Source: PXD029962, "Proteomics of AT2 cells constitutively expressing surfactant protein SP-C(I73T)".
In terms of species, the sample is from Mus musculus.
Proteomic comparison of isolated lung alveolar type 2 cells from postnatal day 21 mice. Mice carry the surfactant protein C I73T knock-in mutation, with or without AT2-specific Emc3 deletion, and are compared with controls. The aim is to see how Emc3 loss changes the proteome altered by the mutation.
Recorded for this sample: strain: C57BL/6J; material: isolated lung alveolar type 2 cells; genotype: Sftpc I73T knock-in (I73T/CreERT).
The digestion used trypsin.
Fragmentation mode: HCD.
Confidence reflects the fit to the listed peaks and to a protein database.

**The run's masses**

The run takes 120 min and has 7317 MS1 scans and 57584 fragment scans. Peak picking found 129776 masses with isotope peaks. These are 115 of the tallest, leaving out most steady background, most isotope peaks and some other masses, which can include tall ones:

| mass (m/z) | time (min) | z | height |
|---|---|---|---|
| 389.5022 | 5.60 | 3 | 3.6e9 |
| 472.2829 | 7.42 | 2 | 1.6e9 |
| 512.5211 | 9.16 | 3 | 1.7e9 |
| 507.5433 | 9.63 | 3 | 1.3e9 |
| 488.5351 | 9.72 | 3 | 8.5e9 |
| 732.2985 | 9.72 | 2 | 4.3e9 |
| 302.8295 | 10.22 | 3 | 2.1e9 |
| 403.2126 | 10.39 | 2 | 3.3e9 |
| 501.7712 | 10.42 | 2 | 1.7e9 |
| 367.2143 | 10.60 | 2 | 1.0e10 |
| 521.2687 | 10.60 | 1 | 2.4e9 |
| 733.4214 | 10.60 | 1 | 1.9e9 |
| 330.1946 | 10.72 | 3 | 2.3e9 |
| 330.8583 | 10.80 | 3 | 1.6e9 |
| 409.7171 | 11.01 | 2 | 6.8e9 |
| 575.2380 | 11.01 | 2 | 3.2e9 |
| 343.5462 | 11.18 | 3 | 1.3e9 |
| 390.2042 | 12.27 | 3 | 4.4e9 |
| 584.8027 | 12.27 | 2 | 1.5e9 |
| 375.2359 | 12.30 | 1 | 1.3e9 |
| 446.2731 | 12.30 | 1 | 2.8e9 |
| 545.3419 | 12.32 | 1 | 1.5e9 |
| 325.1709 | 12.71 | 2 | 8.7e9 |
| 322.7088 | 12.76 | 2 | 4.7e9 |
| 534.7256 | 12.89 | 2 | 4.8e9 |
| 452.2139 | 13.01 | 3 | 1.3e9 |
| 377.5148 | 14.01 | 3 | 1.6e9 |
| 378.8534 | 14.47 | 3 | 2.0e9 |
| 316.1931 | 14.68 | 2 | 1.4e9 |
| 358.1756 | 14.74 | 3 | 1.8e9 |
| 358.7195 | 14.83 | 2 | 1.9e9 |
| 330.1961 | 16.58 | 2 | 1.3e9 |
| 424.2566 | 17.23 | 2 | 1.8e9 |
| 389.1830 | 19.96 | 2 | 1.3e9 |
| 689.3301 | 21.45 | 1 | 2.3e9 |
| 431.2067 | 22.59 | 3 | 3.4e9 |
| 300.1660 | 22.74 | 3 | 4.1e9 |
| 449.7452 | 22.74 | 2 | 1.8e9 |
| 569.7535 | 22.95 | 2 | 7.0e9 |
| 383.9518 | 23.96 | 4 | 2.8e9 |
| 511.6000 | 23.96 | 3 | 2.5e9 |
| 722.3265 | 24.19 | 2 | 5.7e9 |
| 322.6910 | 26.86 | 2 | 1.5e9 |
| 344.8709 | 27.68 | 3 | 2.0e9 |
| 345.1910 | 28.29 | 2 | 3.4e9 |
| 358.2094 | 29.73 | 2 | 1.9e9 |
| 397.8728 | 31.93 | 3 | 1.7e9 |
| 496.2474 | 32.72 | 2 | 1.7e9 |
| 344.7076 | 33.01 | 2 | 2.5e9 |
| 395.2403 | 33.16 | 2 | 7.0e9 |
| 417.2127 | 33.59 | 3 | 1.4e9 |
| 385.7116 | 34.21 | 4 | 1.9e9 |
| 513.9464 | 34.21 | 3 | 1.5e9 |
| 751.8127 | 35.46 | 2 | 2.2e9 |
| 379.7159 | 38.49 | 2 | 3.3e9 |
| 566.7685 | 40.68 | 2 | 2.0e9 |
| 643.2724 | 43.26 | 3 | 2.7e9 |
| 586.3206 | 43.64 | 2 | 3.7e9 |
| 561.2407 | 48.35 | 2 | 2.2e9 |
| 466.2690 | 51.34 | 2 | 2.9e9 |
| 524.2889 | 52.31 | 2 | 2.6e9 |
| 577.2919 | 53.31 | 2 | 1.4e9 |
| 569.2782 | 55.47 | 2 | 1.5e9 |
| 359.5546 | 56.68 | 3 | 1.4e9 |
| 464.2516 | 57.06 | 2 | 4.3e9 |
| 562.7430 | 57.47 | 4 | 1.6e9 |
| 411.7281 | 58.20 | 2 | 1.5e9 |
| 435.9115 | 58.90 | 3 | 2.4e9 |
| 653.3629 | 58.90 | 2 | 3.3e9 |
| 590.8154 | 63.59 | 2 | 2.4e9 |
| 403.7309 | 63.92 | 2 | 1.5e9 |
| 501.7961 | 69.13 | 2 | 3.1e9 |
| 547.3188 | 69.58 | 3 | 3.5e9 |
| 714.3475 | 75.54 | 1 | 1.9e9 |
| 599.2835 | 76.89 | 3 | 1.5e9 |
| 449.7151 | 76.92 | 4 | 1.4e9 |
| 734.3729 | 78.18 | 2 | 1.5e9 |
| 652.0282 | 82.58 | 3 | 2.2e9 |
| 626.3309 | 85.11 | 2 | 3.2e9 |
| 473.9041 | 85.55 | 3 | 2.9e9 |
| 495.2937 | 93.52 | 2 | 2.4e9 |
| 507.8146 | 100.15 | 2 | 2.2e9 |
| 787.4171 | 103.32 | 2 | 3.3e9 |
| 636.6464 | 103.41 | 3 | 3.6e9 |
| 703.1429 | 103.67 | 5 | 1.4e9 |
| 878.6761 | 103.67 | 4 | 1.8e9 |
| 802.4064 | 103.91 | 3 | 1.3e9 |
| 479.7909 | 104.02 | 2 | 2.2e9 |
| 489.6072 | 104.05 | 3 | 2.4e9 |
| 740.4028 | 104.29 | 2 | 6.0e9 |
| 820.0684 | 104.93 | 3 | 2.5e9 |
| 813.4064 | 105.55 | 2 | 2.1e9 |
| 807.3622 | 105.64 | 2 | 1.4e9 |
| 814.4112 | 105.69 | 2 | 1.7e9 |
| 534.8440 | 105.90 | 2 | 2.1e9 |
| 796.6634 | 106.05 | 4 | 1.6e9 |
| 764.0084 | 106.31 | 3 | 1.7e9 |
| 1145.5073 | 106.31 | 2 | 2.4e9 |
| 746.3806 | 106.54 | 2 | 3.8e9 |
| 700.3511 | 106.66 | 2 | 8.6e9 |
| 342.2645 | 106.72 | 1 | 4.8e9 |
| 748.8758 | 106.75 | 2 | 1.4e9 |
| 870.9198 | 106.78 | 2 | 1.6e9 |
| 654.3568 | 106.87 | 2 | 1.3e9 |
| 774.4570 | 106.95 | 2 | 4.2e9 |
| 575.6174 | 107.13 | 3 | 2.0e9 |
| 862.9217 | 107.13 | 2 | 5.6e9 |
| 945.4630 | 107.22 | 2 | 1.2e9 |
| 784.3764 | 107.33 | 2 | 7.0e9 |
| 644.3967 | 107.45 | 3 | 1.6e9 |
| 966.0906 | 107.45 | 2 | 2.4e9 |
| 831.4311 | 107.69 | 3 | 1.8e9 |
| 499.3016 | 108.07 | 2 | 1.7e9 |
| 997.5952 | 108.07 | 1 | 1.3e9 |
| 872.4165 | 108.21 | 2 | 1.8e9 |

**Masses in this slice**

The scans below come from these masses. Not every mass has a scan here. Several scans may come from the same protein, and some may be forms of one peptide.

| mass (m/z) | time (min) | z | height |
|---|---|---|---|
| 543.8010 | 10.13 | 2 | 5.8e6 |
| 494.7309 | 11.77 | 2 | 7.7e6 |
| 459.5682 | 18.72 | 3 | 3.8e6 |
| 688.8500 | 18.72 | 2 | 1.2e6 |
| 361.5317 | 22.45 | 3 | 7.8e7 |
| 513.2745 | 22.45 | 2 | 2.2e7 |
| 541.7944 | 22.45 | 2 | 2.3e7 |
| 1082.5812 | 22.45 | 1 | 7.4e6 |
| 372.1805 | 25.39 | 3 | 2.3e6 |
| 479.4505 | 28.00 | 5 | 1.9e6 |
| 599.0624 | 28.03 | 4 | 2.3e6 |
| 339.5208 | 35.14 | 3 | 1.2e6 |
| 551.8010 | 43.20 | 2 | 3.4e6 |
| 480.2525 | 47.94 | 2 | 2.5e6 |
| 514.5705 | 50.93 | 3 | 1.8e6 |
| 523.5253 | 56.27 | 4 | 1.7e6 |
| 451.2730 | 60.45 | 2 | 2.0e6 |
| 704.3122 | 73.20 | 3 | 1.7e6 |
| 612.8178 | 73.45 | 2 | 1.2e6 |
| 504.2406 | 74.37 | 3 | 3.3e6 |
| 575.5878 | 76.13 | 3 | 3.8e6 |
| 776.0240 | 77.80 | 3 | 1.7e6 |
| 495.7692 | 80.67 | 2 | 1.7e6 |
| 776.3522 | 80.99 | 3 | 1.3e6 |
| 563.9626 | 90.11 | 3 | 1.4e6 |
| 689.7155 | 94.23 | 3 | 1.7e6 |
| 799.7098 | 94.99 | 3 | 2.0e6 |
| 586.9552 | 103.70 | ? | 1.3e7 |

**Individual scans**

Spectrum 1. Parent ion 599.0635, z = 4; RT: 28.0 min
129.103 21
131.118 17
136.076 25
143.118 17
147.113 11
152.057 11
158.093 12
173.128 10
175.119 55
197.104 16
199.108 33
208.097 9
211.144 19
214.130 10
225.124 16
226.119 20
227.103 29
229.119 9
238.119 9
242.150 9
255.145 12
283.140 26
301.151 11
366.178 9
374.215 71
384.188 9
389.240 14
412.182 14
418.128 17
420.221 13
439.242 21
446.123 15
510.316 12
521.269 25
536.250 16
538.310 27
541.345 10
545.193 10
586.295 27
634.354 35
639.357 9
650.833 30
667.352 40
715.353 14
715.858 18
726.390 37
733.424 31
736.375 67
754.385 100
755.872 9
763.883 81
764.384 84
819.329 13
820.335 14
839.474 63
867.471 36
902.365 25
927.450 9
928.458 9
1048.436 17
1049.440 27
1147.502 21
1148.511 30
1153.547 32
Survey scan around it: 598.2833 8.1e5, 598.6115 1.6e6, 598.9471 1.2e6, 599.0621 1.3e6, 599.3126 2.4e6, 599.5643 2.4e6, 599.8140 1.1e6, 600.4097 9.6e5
ID: GRPQVESIPETEEARKPDQAR, high
Source protein: Epidermal growth factor receptor kinase substrate 8-like protein 1 (Eps8l1, Q8R5F8)
Fragment ions:
158.093  y1-NH3
175.119  y1
197.104  b2-NH3
214.130  b2
374.215  y3
412.182  int(PDQA)
439.242  b4
510.316  a5
538.310  b5
586.295  y5
639.357  a6
650.833  y11++
667.352  b6
715.353  y12++
715.858  y12++ M+1
726.390  a7
736.375  b7-H2O
754.385  b7
763.883  y13++
764.384  y13++ M+1
839.474  a8
867.471  b8
928.458  y16++

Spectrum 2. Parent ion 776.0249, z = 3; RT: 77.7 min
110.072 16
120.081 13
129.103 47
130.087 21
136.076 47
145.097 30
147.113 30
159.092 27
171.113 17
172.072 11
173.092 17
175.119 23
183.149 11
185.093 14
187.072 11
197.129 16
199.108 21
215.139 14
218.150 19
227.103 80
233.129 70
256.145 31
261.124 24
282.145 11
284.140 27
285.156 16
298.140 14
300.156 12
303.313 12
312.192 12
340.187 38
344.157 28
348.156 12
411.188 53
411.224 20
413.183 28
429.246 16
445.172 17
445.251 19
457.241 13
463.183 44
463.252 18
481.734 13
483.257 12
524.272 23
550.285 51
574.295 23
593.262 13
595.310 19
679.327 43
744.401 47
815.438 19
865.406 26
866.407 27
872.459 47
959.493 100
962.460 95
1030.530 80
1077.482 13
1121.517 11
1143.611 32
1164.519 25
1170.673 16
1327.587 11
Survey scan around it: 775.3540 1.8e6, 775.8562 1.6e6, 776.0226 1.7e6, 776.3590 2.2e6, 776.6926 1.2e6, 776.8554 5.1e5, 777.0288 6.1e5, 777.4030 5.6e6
ID: TANGIADTGTPYSDPWESSSAAK, high
Source protein: Radial spoke head protein 4 homolog A (Rsph4a, Q8BYM7)
Fragment ions:
129.103  y1-H2O
130.087  y1-NH3
136.076  imm. Y
145.097  y3++
147.113  y1
159.092  imm. W
173.092  b2
218.150  y2
285.156  int(NGI)
300.156  int(IAD)
344.157  b4
348.156  int(PYS)
413.183  int(PWE)
429.246  a5
457.241  b5
463.183  int(PYSD)
463.252  y5
481.734  y9++
550.285  y6
679.327  y7
865.406  y8
866.407  y8 M+1
962.460  y9
1077.482  y10
1164.519  y11
1327.587  y12

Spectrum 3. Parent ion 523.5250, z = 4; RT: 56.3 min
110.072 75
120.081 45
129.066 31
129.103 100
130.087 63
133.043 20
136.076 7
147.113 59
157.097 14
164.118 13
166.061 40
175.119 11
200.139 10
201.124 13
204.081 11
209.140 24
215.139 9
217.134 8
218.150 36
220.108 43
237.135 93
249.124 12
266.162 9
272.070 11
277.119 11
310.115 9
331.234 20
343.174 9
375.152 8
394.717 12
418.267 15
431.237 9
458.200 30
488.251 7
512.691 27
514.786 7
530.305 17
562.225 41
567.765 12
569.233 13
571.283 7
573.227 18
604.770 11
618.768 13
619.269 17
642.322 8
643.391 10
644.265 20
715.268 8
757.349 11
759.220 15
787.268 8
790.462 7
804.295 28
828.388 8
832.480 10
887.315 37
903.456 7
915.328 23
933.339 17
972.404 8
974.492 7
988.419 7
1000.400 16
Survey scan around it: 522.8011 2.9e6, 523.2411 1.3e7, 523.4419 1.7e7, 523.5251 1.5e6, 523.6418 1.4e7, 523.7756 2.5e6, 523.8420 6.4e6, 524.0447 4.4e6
ID: SPFEVNVDKAQGDASKVTAK, low
Source protein: Filamin-B (Flnb, Q80X90), if the peptide is right
Fragment ions:
120.081  imm. F
129.103  y1-H2O
130.087  y1-NH3
147.113  y1
157.097  a2
200.139  y2-H2O
201.124  y2-NH3
218.150  y2
418.267  y4
Probably mixed in: QGAFLVNAAR [z=2] - y1 175.119, y4 431.237, y5 530.305, y6 643.391, y7 790.462

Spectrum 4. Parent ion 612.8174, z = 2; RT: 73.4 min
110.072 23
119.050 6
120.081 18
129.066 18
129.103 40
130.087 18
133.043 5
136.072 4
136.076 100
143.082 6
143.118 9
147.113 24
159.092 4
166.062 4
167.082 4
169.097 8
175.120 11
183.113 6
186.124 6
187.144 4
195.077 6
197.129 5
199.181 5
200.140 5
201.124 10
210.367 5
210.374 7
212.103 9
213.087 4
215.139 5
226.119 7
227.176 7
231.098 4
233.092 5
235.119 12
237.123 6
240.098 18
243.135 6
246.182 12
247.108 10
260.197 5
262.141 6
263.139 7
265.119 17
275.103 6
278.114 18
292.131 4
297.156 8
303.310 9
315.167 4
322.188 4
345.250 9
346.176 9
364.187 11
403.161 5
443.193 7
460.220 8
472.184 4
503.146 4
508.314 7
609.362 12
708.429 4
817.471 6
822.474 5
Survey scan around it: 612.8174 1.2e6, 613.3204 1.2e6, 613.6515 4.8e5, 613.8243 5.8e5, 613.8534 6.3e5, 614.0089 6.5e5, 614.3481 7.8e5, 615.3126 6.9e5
ID: (-17.03)-QQYNVTYVVK, high
Source protein: Filamin-B (Flnb, Q80X90)
Fragment ions:
129.103  y1-H2O
130.087  y1-NH3
136.076  imm. Y
147.113  y1
212.103  a2
240.098  b2
246.182  y2
297.156  int(NVT-H2O)
315.167  int(NVT)
345.250  y3
346.176  int(VTY-H2O)
364.187  int(VTY)
403.161  b3
508.314  y4
609.362  y5
708.429  y6
822.474  y7

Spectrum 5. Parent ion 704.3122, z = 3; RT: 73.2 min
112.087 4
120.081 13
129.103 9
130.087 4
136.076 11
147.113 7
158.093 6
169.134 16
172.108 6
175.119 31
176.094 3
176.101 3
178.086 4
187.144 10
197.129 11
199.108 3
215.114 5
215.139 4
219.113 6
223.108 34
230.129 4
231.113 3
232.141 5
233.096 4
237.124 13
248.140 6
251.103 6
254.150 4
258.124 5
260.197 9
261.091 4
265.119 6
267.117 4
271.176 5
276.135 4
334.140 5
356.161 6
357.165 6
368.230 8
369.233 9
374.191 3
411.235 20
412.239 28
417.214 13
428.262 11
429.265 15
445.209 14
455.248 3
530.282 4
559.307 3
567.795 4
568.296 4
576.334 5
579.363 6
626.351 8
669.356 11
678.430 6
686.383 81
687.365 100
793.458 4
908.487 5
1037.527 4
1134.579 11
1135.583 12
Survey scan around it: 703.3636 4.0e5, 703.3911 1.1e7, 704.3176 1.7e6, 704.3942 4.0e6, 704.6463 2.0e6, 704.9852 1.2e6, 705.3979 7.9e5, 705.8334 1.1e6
ID: SYTYMESDPEDDVYLKR, fairly high
Source protein: Large ribosomal subunit protein uL1m (Mrpl1, Q99N96)
Fragment ions:
112.087  imm. R-NH3
136.076  imm. Y
158.093  y1-NH3
175.119  y1
223.108  a2
233.096  b2-H2O
251.103  b2
334.140  b3-H2O
567.795  y9++
568.296  y9++ M+1
579.363  y4
678.430  y5
793.458  y6
908.487  y7
1037.527  y8
1134.579  y9
1135.583  y9 M+1

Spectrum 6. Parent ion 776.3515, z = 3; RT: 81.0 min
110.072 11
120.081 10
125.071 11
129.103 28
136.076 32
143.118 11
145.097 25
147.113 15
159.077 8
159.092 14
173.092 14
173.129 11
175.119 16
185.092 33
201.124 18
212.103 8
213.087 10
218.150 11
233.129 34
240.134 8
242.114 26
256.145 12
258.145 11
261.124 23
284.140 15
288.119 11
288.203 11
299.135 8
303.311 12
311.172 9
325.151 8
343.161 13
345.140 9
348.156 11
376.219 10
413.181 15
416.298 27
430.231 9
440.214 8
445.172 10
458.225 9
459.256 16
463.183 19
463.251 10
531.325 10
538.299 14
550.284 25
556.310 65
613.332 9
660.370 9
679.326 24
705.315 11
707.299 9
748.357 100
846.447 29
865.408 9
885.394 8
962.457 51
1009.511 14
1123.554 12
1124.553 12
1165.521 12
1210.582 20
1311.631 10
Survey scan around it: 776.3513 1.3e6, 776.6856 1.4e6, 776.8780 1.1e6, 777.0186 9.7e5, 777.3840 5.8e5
Compared with scan 2, this peptide measures about 0.98 Da heavier. Recurring here: scan 2's y1, y2, y3++, y5, y6, y7, y8 and y9. Shifted by that mass: that scan's b4 to 345.140, b5 to 458.225.
ID: TAN(+0.98)GIADTGTPYSDPWESSSAAK, high
Source protein: Radial spoke head protein 4 homolog A (Rsph4a, Q8BYM7)
Fragment ions:
129.103  y1-H2O
136.076  imm. Y
145.097  y3++
147.113  y1
159.092  imm. W
173.092  b2
201.124  y2-NH3
218.150  y2
288.119  b3
345.140  b4
348.156  int(PYS)
376.219  y4
413.181  int(PWE)
430.231  a5
440.214  b5-H2O
458.225  b5
463.183  int(PYSD)
463.251  y5
550.284  y6
679.326  y7
865.408  y8
885.394  b10-H2O
962.457  y9

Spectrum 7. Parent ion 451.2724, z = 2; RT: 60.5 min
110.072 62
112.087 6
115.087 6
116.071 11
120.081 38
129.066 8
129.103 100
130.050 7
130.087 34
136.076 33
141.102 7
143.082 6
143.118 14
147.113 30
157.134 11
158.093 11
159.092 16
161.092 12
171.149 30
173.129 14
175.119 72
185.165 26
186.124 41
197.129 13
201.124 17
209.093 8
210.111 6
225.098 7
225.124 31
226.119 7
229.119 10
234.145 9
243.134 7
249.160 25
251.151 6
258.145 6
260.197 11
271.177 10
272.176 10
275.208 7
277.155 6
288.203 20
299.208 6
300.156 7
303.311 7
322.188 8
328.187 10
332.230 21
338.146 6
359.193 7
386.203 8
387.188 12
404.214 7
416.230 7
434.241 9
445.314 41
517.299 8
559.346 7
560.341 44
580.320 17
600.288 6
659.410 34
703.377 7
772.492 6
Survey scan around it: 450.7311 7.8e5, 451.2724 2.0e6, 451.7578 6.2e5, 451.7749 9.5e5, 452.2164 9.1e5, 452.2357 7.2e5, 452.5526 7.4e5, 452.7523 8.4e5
ID: (+42.01)-SLVDLGKK, high
Source protein: GA-binding protein subunit beta-1 (Gabpb1, Q00420)
Fragment ions:
129.103  y1-H2O
130.050  b1
130.087  y1-NH3
147.113  y1
225.124  b2-H2O
243.134  b2
275.208  y2
299.208  int(LGK)
328.187  int(LVD)
332.230  y3
445.314  y4
560.341  y5
659.410  y6
772.492  y7

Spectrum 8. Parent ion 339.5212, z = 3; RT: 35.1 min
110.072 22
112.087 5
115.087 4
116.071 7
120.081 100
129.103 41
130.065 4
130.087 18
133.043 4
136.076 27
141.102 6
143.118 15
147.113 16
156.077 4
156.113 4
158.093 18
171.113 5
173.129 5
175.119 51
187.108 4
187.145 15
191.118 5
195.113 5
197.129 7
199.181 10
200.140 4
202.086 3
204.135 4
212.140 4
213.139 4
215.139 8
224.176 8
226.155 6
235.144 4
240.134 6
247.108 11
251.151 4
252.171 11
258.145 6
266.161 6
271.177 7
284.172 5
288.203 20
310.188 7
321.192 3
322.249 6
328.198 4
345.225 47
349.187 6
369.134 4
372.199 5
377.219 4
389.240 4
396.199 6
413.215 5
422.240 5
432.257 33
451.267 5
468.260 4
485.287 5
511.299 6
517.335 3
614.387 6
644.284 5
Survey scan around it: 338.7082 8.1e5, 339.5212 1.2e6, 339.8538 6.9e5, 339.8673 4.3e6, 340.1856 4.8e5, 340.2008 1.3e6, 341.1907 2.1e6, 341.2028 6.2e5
ID: C(+57.02)ELPKLEK, fairly high
Source protein: Kinesin-1 heavy chain (Kif5b, Q61768) (or a close relative)
Fragment ions:
129.103  y1-H2O
130.087  y1-NH3
133.043  a1
147.113  y1
258.145  y2-H2O
389.240  y3
517.335  y4
614.387  y5

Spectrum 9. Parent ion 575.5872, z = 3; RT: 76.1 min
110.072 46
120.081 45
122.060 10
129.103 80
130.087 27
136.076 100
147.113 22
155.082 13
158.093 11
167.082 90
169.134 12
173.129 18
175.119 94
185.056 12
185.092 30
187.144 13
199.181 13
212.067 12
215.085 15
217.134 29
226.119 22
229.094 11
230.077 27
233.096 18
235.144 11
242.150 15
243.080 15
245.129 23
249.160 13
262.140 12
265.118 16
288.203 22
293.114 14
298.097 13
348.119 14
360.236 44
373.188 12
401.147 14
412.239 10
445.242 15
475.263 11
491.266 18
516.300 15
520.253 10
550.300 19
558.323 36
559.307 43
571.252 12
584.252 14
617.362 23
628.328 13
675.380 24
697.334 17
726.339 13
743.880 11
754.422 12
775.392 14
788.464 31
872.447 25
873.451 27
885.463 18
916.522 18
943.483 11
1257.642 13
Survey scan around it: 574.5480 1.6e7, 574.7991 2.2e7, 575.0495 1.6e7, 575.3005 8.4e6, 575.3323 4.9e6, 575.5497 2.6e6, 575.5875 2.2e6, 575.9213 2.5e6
ID: EMDNYEAPFHC(+57.02)LAK, fairly high
Source protein: Intraflagellar transport protein 27 homolog (Ift27, Q9D0P8)
Fragment ions:
110.072  imm. H
120.081  imm. F
129.103  y1-H2O
130.087  y1-NH3
136.076  imm. Y
147.113  y1
233.096  a2
243.080  b2-H2O
348.119  a3
491.266  y4
628.328  y5
726.339  int(PFHC(+57.02)LA)
775.392  y6
872.447  y7
873.451  y7 M+1
943.483  y8
Probably mixed in: KNNIPFQMHTVELR [z=3] - y1 175.119, y2 288.203, y5 617.362, y6 754.422, y7 885.463, y10 1257.642

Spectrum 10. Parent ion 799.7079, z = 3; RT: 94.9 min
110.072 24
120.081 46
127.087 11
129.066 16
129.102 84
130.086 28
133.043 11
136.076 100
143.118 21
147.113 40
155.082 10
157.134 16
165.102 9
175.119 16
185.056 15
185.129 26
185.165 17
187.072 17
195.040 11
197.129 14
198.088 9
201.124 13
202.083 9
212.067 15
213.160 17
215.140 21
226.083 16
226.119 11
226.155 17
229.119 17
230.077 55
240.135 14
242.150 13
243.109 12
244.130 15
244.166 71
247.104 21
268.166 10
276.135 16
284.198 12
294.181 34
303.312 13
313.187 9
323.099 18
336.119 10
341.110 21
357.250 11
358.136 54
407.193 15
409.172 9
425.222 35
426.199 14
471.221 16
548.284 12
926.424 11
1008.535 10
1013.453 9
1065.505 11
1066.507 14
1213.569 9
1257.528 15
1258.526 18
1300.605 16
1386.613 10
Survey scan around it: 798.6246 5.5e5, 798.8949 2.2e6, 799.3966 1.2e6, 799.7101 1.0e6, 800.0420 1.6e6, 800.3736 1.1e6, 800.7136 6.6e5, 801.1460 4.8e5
ID: DNQLALVEEKDESC(+57.02)NNIMFK, fairly high
Source protein: Interleukin-33 (Il33, Q8BVZ5)
Fragment ions:
120.081  imm. F
129.102  y1-H2O
130.086  y1-NH3
133.043  imm. C(cam)
147.113  y1
202.083  a2
212.067  b2-H2O
230.077  b2
284.198  int(ALV)
294.181  y2
313.187  int(QLA)
341.110  b3-NH3
358.136  b3
425.222  y3
471.221  b4
926.424  y7
1013.453  y8
1257.528  y10
1258.526  y10 M+1

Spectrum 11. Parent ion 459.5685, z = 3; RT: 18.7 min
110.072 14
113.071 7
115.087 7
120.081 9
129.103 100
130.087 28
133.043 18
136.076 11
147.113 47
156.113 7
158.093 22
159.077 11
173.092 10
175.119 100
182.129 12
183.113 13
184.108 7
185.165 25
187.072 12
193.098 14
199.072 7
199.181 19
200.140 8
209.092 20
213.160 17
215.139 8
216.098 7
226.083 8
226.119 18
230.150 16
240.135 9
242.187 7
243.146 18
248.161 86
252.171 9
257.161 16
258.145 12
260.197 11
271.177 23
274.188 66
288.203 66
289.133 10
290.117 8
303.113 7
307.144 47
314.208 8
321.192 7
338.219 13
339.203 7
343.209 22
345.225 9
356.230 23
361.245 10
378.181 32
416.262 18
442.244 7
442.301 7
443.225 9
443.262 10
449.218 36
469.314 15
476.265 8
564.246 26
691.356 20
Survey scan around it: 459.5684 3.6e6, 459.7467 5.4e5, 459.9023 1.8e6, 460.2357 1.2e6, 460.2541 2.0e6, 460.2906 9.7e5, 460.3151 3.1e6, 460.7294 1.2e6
ID: NKLIENTDAAC(+57.02)K, high
Source protein: Glutathione S-transferase kappa 1 (Gstk1, Q9DCM2)
Fragment ions:
113.071  b2-H2O++
129.103  y1-H2O
130.087  y1-NH3
133.043  imm. C(cam)
147.113  y1
226.119  b2-NH3
243.146  b2
289.133  y2-H2O
290.117  y2-NH3
303.113  int(AAC(+57.02))
307.144  y2
338.219  b3-H2O
339.203  b3-NH3
356.230  b3
378.181  y3
449.218  y4
469.314  b4
564.246  y5

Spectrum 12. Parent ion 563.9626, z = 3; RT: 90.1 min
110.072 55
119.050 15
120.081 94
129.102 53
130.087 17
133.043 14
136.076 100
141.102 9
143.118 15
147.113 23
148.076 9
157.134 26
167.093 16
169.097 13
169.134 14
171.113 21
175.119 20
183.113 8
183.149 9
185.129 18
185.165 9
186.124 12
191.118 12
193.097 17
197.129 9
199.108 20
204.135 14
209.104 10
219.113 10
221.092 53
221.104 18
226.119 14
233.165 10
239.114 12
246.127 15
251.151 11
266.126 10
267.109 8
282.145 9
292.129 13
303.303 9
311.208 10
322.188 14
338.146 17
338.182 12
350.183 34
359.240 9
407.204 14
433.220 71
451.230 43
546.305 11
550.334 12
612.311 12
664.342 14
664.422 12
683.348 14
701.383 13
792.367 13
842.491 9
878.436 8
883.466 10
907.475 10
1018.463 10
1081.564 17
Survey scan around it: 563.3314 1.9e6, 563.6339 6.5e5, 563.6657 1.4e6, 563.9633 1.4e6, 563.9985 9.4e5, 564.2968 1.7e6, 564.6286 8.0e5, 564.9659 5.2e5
ID: YGAFGLPTTVAH(+57.02)VDGK, medium; or YGAFGLPTTVAHVD(+57.02)GK, very low
The site of the modification is ambiguous.
Source protein: Glutathione S-transferase kappa 1 (Gstk1, Q9DCM2), if the peptide is right
Fragment ions (first sequence):
110.072  imm. H
120.081  imm. F
129.102  y1-H2O
130.087  y1-NH3
136.076  imm. Y
147.113  y1
186.124  y2-H2O
193.097  a2
204.135  y2
221.092  b2
292.129  b3
612.311  y5
664.342  int(PTTVAH(+57.02))
683.348  y6
883.466  y8
1081.564  y10

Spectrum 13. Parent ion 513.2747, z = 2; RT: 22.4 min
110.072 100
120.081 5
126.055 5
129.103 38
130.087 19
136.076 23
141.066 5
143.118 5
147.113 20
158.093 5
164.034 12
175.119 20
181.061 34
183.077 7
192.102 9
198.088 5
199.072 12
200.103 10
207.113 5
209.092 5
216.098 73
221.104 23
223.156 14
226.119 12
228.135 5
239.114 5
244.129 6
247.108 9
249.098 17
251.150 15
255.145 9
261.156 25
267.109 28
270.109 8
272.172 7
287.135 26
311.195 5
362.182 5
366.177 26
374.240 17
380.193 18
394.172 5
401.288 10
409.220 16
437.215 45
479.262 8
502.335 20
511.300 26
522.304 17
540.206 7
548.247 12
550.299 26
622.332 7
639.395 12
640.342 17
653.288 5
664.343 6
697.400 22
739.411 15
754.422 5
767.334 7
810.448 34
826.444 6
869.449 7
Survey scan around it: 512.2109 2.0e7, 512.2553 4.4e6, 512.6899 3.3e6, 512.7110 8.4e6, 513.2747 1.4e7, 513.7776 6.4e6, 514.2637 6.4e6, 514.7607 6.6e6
ID: AQEPQLSPR, fairly high
Source protein: Epidermal growth factor receptor kinase substrate 8-like protein 1 (Eps8l1, Q8R5F8)
Fragment ions:
158.093  y1-NH3
175.119  y1
183.077  b2-NH3
200.103  b2
228.135  y4-NH3++
255.145  y2-NH3
272.172  y2
697.400  y6
826.444  y7

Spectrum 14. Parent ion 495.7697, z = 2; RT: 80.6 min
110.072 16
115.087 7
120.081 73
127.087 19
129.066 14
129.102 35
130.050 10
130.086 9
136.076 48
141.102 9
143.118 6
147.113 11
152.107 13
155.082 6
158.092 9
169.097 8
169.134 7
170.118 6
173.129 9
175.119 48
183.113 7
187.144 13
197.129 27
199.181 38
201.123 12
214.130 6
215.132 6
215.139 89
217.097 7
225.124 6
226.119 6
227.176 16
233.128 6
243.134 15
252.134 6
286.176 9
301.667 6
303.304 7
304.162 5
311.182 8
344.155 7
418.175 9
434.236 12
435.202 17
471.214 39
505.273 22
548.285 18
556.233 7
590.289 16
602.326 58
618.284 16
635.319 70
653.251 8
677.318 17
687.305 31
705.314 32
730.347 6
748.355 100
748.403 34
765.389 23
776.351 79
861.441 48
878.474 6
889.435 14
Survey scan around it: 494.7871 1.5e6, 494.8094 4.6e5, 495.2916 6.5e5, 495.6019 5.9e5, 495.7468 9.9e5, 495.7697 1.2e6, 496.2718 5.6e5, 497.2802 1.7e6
ID: EIISLMER, high
Source protein: Receptor-interacting serine/threonine-protein kinase 1 (Ripk1, Q60855)
Fragment ions:
158.092  y1-NH3
175.119  y1
215.139  a2
225.124  b2-H2O
243.134  b2
304.162  y2
418.175  y3-NH3
435.202  y3
548.285  y4
635.319  y5
748.403  y6

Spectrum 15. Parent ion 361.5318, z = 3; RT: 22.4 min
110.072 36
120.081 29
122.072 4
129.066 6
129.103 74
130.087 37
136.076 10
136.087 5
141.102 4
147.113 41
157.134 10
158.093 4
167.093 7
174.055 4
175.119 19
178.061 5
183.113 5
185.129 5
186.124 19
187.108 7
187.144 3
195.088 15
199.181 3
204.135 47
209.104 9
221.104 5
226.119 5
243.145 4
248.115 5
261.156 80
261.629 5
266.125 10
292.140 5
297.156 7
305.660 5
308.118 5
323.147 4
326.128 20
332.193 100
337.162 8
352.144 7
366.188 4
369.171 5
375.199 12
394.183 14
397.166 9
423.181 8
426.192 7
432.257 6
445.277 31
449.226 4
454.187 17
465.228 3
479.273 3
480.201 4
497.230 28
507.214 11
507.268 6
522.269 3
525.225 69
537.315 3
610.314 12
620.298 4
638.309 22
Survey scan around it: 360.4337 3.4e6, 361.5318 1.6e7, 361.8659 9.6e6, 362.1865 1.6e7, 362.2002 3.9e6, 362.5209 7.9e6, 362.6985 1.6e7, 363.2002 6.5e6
ID: MGHAGAIIAGGK, high
Source protein: Succinate--CoA ligase [ADP/GDP-forming] subunit alpha, mitochondrial (Suclg1, Q9WUM5)
Fragment ions:
110.072  imm. H
129.066  int(AG)
129.103  y1-H2O
130.087  y1-NH3
147.113  y1
157.134  int(AI-CO)
167.093  int(GH-CO)
185.129  int(AI)
186.124  y2-H2O
187.108  y2-NH3
195.088  int(GH)
204.135  y2
209.104  int(HA)
243.145  y3-H2O
261.156  y3
266.125  int(GHA)
308.118  b3-H2O
323.147  int(GHAG)
326.128  b3
332.193  y4
337.162  int(HAGA)
369.171  a4
397.166  b4
426.192  a5
445.277  y5
454.187  b5
497.230  a6
507.214  b6-H2O
525.225  b6
610.314  a7
620.298  b7-H2O
638.309  b7

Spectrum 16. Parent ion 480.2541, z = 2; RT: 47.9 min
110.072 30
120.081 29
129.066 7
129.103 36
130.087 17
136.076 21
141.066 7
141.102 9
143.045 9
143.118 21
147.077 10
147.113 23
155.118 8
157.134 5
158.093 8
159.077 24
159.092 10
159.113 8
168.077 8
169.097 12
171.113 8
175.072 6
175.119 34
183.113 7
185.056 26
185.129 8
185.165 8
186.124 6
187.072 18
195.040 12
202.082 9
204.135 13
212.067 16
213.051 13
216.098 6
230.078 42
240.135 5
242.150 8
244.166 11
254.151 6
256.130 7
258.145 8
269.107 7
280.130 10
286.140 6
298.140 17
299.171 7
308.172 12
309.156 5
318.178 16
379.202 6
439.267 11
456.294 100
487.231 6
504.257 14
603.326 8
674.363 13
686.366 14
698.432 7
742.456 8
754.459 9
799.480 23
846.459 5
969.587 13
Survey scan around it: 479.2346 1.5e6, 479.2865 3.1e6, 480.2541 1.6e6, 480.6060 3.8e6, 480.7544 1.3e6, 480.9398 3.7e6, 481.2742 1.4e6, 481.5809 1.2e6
ID: DAVAVWNGK, high
Source protein: Intraflagellar transport protein 140 homolog (Ift140, E9PY46)
Fragment ions:
129.103  y1-H2O
130.087  y1-NH3
147.113  y1
159.077  a2
159.092  imm. W
186.124  y2-H2O
187.072  b2
204.135  y2
258.145  a3
286.140  b3
318.178  y3
487.231  y4-NH3
504.257  y4
603.326  y5
674.363  y6

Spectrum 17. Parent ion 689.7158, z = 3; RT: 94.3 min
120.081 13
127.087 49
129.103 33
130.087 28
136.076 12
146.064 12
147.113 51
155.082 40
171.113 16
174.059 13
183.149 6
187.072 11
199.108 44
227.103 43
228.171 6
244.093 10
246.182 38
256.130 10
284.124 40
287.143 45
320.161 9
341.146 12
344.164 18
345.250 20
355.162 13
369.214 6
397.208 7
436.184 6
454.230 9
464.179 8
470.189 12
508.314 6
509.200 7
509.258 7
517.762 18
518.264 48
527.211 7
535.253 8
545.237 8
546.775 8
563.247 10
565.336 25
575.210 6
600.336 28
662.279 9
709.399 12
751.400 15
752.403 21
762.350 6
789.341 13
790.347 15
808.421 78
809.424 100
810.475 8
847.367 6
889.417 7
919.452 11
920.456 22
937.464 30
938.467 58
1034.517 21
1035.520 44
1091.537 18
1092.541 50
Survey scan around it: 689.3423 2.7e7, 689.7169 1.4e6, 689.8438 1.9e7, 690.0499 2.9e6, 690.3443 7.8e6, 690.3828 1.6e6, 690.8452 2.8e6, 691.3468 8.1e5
ID: GAGKAPLNVQFSSPLPGEAVK, fairly high
Source protein: Filamin-B (Flnb, Q80X90)
Fragment ions:
120.081  imm. F
129.103  y1-H2O
130.087  y1-NH3
147.113  y1
228.171  y2-H2O
246.182  y2
600.336  y6
709.399  b8
810.475  y8

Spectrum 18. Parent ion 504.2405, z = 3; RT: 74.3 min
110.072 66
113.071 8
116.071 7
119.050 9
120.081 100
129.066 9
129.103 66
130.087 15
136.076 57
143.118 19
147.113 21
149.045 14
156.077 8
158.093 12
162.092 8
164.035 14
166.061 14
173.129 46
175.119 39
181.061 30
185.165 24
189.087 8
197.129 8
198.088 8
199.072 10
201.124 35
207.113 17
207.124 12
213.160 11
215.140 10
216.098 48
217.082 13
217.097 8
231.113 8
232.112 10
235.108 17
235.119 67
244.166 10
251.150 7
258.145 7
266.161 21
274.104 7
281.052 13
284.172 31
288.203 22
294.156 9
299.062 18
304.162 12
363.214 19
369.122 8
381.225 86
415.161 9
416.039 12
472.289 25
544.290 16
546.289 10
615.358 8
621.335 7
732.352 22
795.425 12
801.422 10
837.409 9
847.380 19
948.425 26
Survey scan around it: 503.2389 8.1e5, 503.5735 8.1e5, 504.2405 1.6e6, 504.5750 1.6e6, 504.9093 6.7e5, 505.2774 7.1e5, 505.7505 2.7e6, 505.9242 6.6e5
ID: SQFSLTN(+0.98)GMYPHK, high
Source protein: Large ribosomal subunit protein eL6 (Rpl6, P47911)
Fragment ions:
110.072  imm. H
120.081  imm. F
129.103  y1-H2O
130.087  y1-NH3
136.076  imm. Y
147.113  y1
198.088  b2-H2O
199.072  b2-NH3
216.098  b2
266.161  y2-H2O
274.104  int(TN(+0.98)G)
284.172  y2
363.214  y3-H2O
381.225  y3
544.290  y4
732.352  y6
847.380  y7
948.425  y8

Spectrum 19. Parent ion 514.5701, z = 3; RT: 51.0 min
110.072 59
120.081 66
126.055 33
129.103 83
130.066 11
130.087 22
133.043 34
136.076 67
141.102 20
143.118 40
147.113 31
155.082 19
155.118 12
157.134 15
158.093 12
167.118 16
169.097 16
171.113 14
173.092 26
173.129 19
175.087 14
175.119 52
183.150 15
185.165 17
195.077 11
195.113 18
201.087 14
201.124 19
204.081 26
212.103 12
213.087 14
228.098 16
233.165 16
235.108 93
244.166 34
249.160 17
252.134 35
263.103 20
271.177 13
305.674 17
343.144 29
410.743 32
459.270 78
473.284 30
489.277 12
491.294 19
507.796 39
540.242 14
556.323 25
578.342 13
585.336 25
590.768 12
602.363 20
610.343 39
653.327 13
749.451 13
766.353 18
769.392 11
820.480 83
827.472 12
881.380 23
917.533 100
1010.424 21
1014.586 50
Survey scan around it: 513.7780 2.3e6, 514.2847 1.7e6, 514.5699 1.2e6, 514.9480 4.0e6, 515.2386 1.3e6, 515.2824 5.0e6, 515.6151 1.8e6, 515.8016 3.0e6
ID: DFVGLEDC(+57.02)DKSTR, high
Source protein: Intraflagellar transport protein 140 homolog (Ift140, E9PY46)
Fragment ions:
120.081  imm. F
133.043  imm. C(cam)
158.093  y1-NH3
175.119  y1
235.108  a2
263.103  b2
473.284  y4-H2O
491.294  y4
590.768  y10++
766.353  y6
881.380  y7
1010.424  y8
Probably mixed in: LSC(+57.02)APPPPIHAINR [z=3] - b2 201.124, y5 610.343, y7 820.480, y8 917.533, y9 1014.586

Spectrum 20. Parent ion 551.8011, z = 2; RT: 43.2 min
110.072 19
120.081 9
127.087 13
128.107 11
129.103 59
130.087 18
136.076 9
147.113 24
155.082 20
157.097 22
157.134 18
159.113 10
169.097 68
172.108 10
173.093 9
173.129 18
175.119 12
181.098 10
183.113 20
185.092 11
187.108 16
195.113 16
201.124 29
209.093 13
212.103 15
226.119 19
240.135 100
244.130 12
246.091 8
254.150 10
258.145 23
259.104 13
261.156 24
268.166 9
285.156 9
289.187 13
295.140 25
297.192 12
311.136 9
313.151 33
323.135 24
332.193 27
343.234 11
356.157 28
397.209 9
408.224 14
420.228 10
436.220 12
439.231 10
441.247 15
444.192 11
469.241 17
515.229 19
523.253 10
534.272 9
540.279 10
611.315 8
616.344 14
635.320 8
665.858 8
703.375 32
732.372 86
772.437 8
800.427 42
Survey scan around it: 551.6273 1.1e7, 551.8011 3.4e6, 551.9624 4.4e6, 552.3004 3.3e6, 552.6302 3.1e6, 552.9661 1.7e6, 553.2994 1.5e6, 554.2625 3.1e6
ID: VSAIPTNMAAK, high
Source protein: Zinc finger RNA-binding protein (Zfr, O88532)
Fragment ions:
129.103  y1-H2O
130.087  y1-NH3
147.113  y1
159.113  a2
169.097  b2-H2O
187.108  b2
201.124  y2-NH3
240.135  b3-H2O
258.145  b3
289.187  y3
295.140  int(PTN-H2O)
313.151  int(PTN)
420.228  y4
444.192  int(PTNM)
515.229  int(PTNMA)
534.272  y5
635.320  y6
732.372  y7

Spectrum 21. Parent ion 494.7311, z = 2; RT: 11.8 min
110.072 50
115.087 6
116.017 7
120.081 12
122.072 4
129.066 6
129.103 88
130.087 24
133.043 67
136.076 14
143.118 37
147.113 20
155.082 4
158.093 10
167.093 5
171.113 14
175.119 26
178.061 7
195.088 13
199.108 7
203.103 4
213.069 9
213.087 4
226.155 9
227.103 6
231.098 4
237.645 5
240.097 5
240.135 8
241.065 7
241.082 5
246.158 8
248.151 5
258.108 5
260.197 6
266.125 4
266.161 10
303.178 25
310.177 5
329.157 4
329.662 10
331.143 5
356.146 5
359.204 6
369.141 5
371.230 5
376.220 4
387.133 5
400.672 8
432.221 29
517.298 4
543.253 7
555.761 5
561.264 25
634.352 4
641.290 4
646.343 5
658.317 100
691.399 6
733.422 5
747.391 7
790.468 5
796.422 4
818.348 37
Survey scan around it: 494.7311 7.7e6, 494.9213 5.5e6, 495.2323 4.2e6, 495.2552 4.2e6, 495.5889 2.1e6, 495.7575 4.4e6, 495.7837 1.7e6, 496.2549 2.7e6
ID: AVC(+57.02)PEEGAR, high
Source protein: Epidermal growth factor receptor kinase substrate 8-like protein 1 (Eps8l1, Q8R5F8)
Fragment ions:
129.066  int(GA)
133.043  imm. C(cam)
143.118  a2
158.093  y1-NH3
171.113  b2
175.119  y1
199.108  int(PE-CO)
227.103  int(PE)
240.097  int(EGA-H2O)
246.158  y2
258.108  int(EGA)
303.178  y3
329.662  y6++
331.143  b3
356.146  int(PEE)
387.133  int(C(+57.02)PE)
400.672  y7-H2O++
432.221  y4
543.253  y5-H2O
561.264  y5
641.290  y6-NH3
658.317  y6
818.348  y7

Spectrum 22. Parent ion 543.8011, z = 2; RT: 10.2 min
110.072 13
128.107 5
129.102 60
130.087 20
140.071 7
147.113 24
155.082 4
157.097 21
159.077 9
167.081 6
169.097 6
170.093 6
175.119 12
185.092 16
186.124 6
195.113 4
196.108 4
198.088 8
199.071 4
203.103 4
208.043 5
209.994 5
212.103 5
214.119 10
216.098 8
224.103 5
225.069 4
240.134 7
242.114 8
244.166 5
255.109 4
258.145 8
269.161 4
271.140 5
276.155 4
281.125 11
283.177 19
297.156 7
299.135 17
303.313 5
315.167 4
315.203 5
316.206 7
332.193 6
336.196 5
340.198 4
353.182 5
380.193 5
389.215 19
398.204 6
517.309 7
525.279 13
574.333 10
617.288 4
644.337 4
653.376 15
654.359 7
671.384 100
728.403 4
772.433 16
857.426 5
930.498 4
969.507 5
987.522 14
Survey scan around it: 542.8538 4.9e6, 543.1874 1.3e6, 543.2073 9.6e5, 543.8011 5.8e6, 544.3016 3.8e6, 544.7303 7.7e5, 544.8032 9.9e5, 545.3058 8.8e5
ID: VGGTTPGKGGQK, high
Source protein: Succinate--CoA ligase [ADP/GDP-forming] subunit alpha, mitochondrial (Suclg1, Q9WUM5)
Fragment ions:
129.102  a2
130.087  y1-NH3
147.113  y1
155.082  int(PG)
157.097  b2
159.077  int(GT)
185.092  int(TT-H2O)
186.124  a3
196.108  b3-H2O
198.088  int(GGT-H2O)
203.103  int(TT)
214.119  b3
216.098  int(GGT)
258.145  y2-NH3
283.177  int(PGK)
297.156  b4-H2O
315.167  b4
332.193  y3
336.196  y7++
340.198  int(PGKG)
389.215  y4
398.204  b5-H2O
517.309  y5
525.279  int(PGKGGQ)
574.333  y6
654.359  y7-NH3
671.384  y7
772.433  y8
930.498  y10
969.507  y11-H2O
987.522  y11

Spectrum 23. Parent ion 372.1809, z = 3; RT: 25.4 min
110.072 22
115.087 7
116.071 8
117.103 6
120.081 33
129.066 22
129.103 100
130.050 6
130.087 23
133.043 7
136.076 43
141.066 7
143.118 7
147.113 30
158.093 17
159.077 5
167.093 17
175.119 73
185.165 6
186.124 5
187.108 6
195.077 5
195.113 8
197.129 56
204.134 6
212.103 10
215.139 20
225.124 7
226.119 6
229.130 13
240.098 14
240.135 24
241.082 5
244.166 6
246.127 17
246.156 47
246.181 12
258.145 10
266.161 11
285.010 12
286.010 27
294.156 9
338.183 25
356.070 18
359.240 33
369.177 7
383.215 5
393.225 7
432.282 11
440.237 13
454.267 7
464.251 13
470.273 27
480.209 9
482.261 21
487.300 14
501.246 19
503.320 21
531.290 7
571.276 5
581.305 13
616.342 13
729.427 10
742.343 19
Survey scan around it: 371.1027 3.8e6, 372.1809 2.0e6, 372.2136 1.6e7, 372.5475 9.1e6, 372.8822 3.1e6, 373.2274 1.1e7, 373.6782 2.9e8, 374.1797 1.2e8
ID: VC(+57.02)LGNMGHAR, high
Source protein: Intraflagellar transport protein 140 homolog (Ift140, E9PY46)
Fragment ions:
110.072  imm. H
133.043  imm. C(cam)
158.093  y1-NH3
175.119  y1
229.130  y2-NH3
246.156  y2
383.215  y3
440.237  y4
571.276  y5
742.343  y7

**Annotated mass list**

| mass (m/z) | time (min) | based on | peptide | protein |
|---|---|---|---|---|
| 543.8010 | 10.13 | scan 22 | VGGTTPGKGGQK | Suclg1 |
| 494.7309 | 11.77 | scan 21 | AVC(+57.02)PEEGAR | Eps8l1 |
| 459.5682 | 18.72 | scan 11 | NKLIENTDAAC(+57.02)K | Gstk1 |
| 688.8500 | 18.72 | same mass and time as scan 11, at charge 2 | NKLIENTDAAC(+57.02)K | Gstk1 |
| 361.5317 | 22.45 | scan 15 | MGHAGAIIAGGK | Suclg1 |
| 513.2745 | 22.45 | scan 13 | AQEPQLSPR | Eps8l1 |
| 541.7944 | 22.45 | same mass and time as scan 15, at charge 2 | MGHAGAIIAGGK | Suclg1 |
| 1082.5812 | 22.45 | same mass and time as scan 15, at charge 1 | MGHAGAIIAGGK | Suclg1 |
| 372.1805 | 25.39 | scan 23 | VC(+57.02)LGNMGHAR | Ift140 |
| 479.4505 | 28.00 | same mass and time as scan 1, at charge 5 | GRPQVESIPETEEARKPDQAR | Eps8l1 |
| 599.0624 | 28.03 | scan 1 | GRPQVESIPETEEARKPDQAR | Eps8l1 |
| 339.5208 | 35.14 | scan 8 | C(+57.02)ELPKLEK | Kif5b (or a close relative) |
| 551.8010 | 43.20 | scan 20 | VSAIPTNMAAK | Zfr |
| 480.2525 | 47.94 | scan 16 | DAVAVWNGK | Ift140 |
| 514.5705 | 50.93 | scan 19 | DFVGLEDC(+57.02)DKSTR | Ift140 |
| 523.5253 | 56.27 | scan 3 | SPFEVNVDKAQGDASKVTAK (uncertain) | Flnb, if the peptide is right |
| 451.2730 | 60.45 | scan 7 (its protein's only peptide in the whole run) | (+42.01)-SLVDLGKK | Gabpb1 (rests on one peptide) |
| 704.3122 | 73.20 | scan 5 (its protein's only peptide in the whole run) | SYTYMESDPEDDVYLKR | Mrpl1 (rests on one peptide) |
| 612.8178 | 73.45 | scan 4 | (-17.03)-QQYNVTYVVK | Flnb |
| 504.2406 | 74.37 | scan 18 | SQFSLTN(+0.98)GMYPHK | Rpl6 |
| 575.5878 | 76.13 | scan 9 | EMDNYEAPFHC(+57.02)LAK | Ift27 |
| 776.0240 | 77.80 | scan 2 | TANGIADTGTPYSDPWESSSAAK | Rsph4a |
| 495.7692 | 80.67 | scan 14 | EIISLMER | Ripk1 |
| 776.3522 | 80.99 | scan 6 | TAN(+0.98)GIADTGTPYSDPWESSSAAK | Rsph4a |
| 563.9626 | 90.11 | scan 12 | YGAFGLPTTVAH(+57.02)VDGK (uncertain) | Gstk1, if the peptide is right |
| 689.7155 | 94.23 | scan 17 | GAGKAPLNVQFSSPLPGEAVK | Flnb |
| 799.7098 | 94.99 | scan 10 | DNQLALVEEKDESC(+57.02)NNIMFK | Il33 |
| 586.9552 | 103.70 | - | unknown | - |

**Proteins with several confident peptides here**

- Scans 1, 13 and 21: 3 peptides of Epidermal growth factor receptor kinase substrate 8-like protein 1 (Eps8l1, Q8R5F8). These scans cover residues 210-230, 618-626 and 667-675 of its 716 residues.
- Scans 4 and 17: 2 peptides of Filamin-B (Flnb, Q80X90). These scans cover residues 874-894 and 2567-2576 of its 2602 residues. Scan 3 may belong here too.
- Scans 15 and 22: 2 peptides of Succinate--CoA ligase [ADP/GDP-forming] subunit alpha, mitochondrial (Suclg1, Q9WUM5). These scans cover residues 83-94 and 297-308 of its 346 residues.
- Scans 16, 19 and 23: 3 peptides of Intraflagellar transport protein 140 homolog (Ift140, E9PY46). These scans cover residues 454-462, 762-774 and 823-832 of its 1464 residues.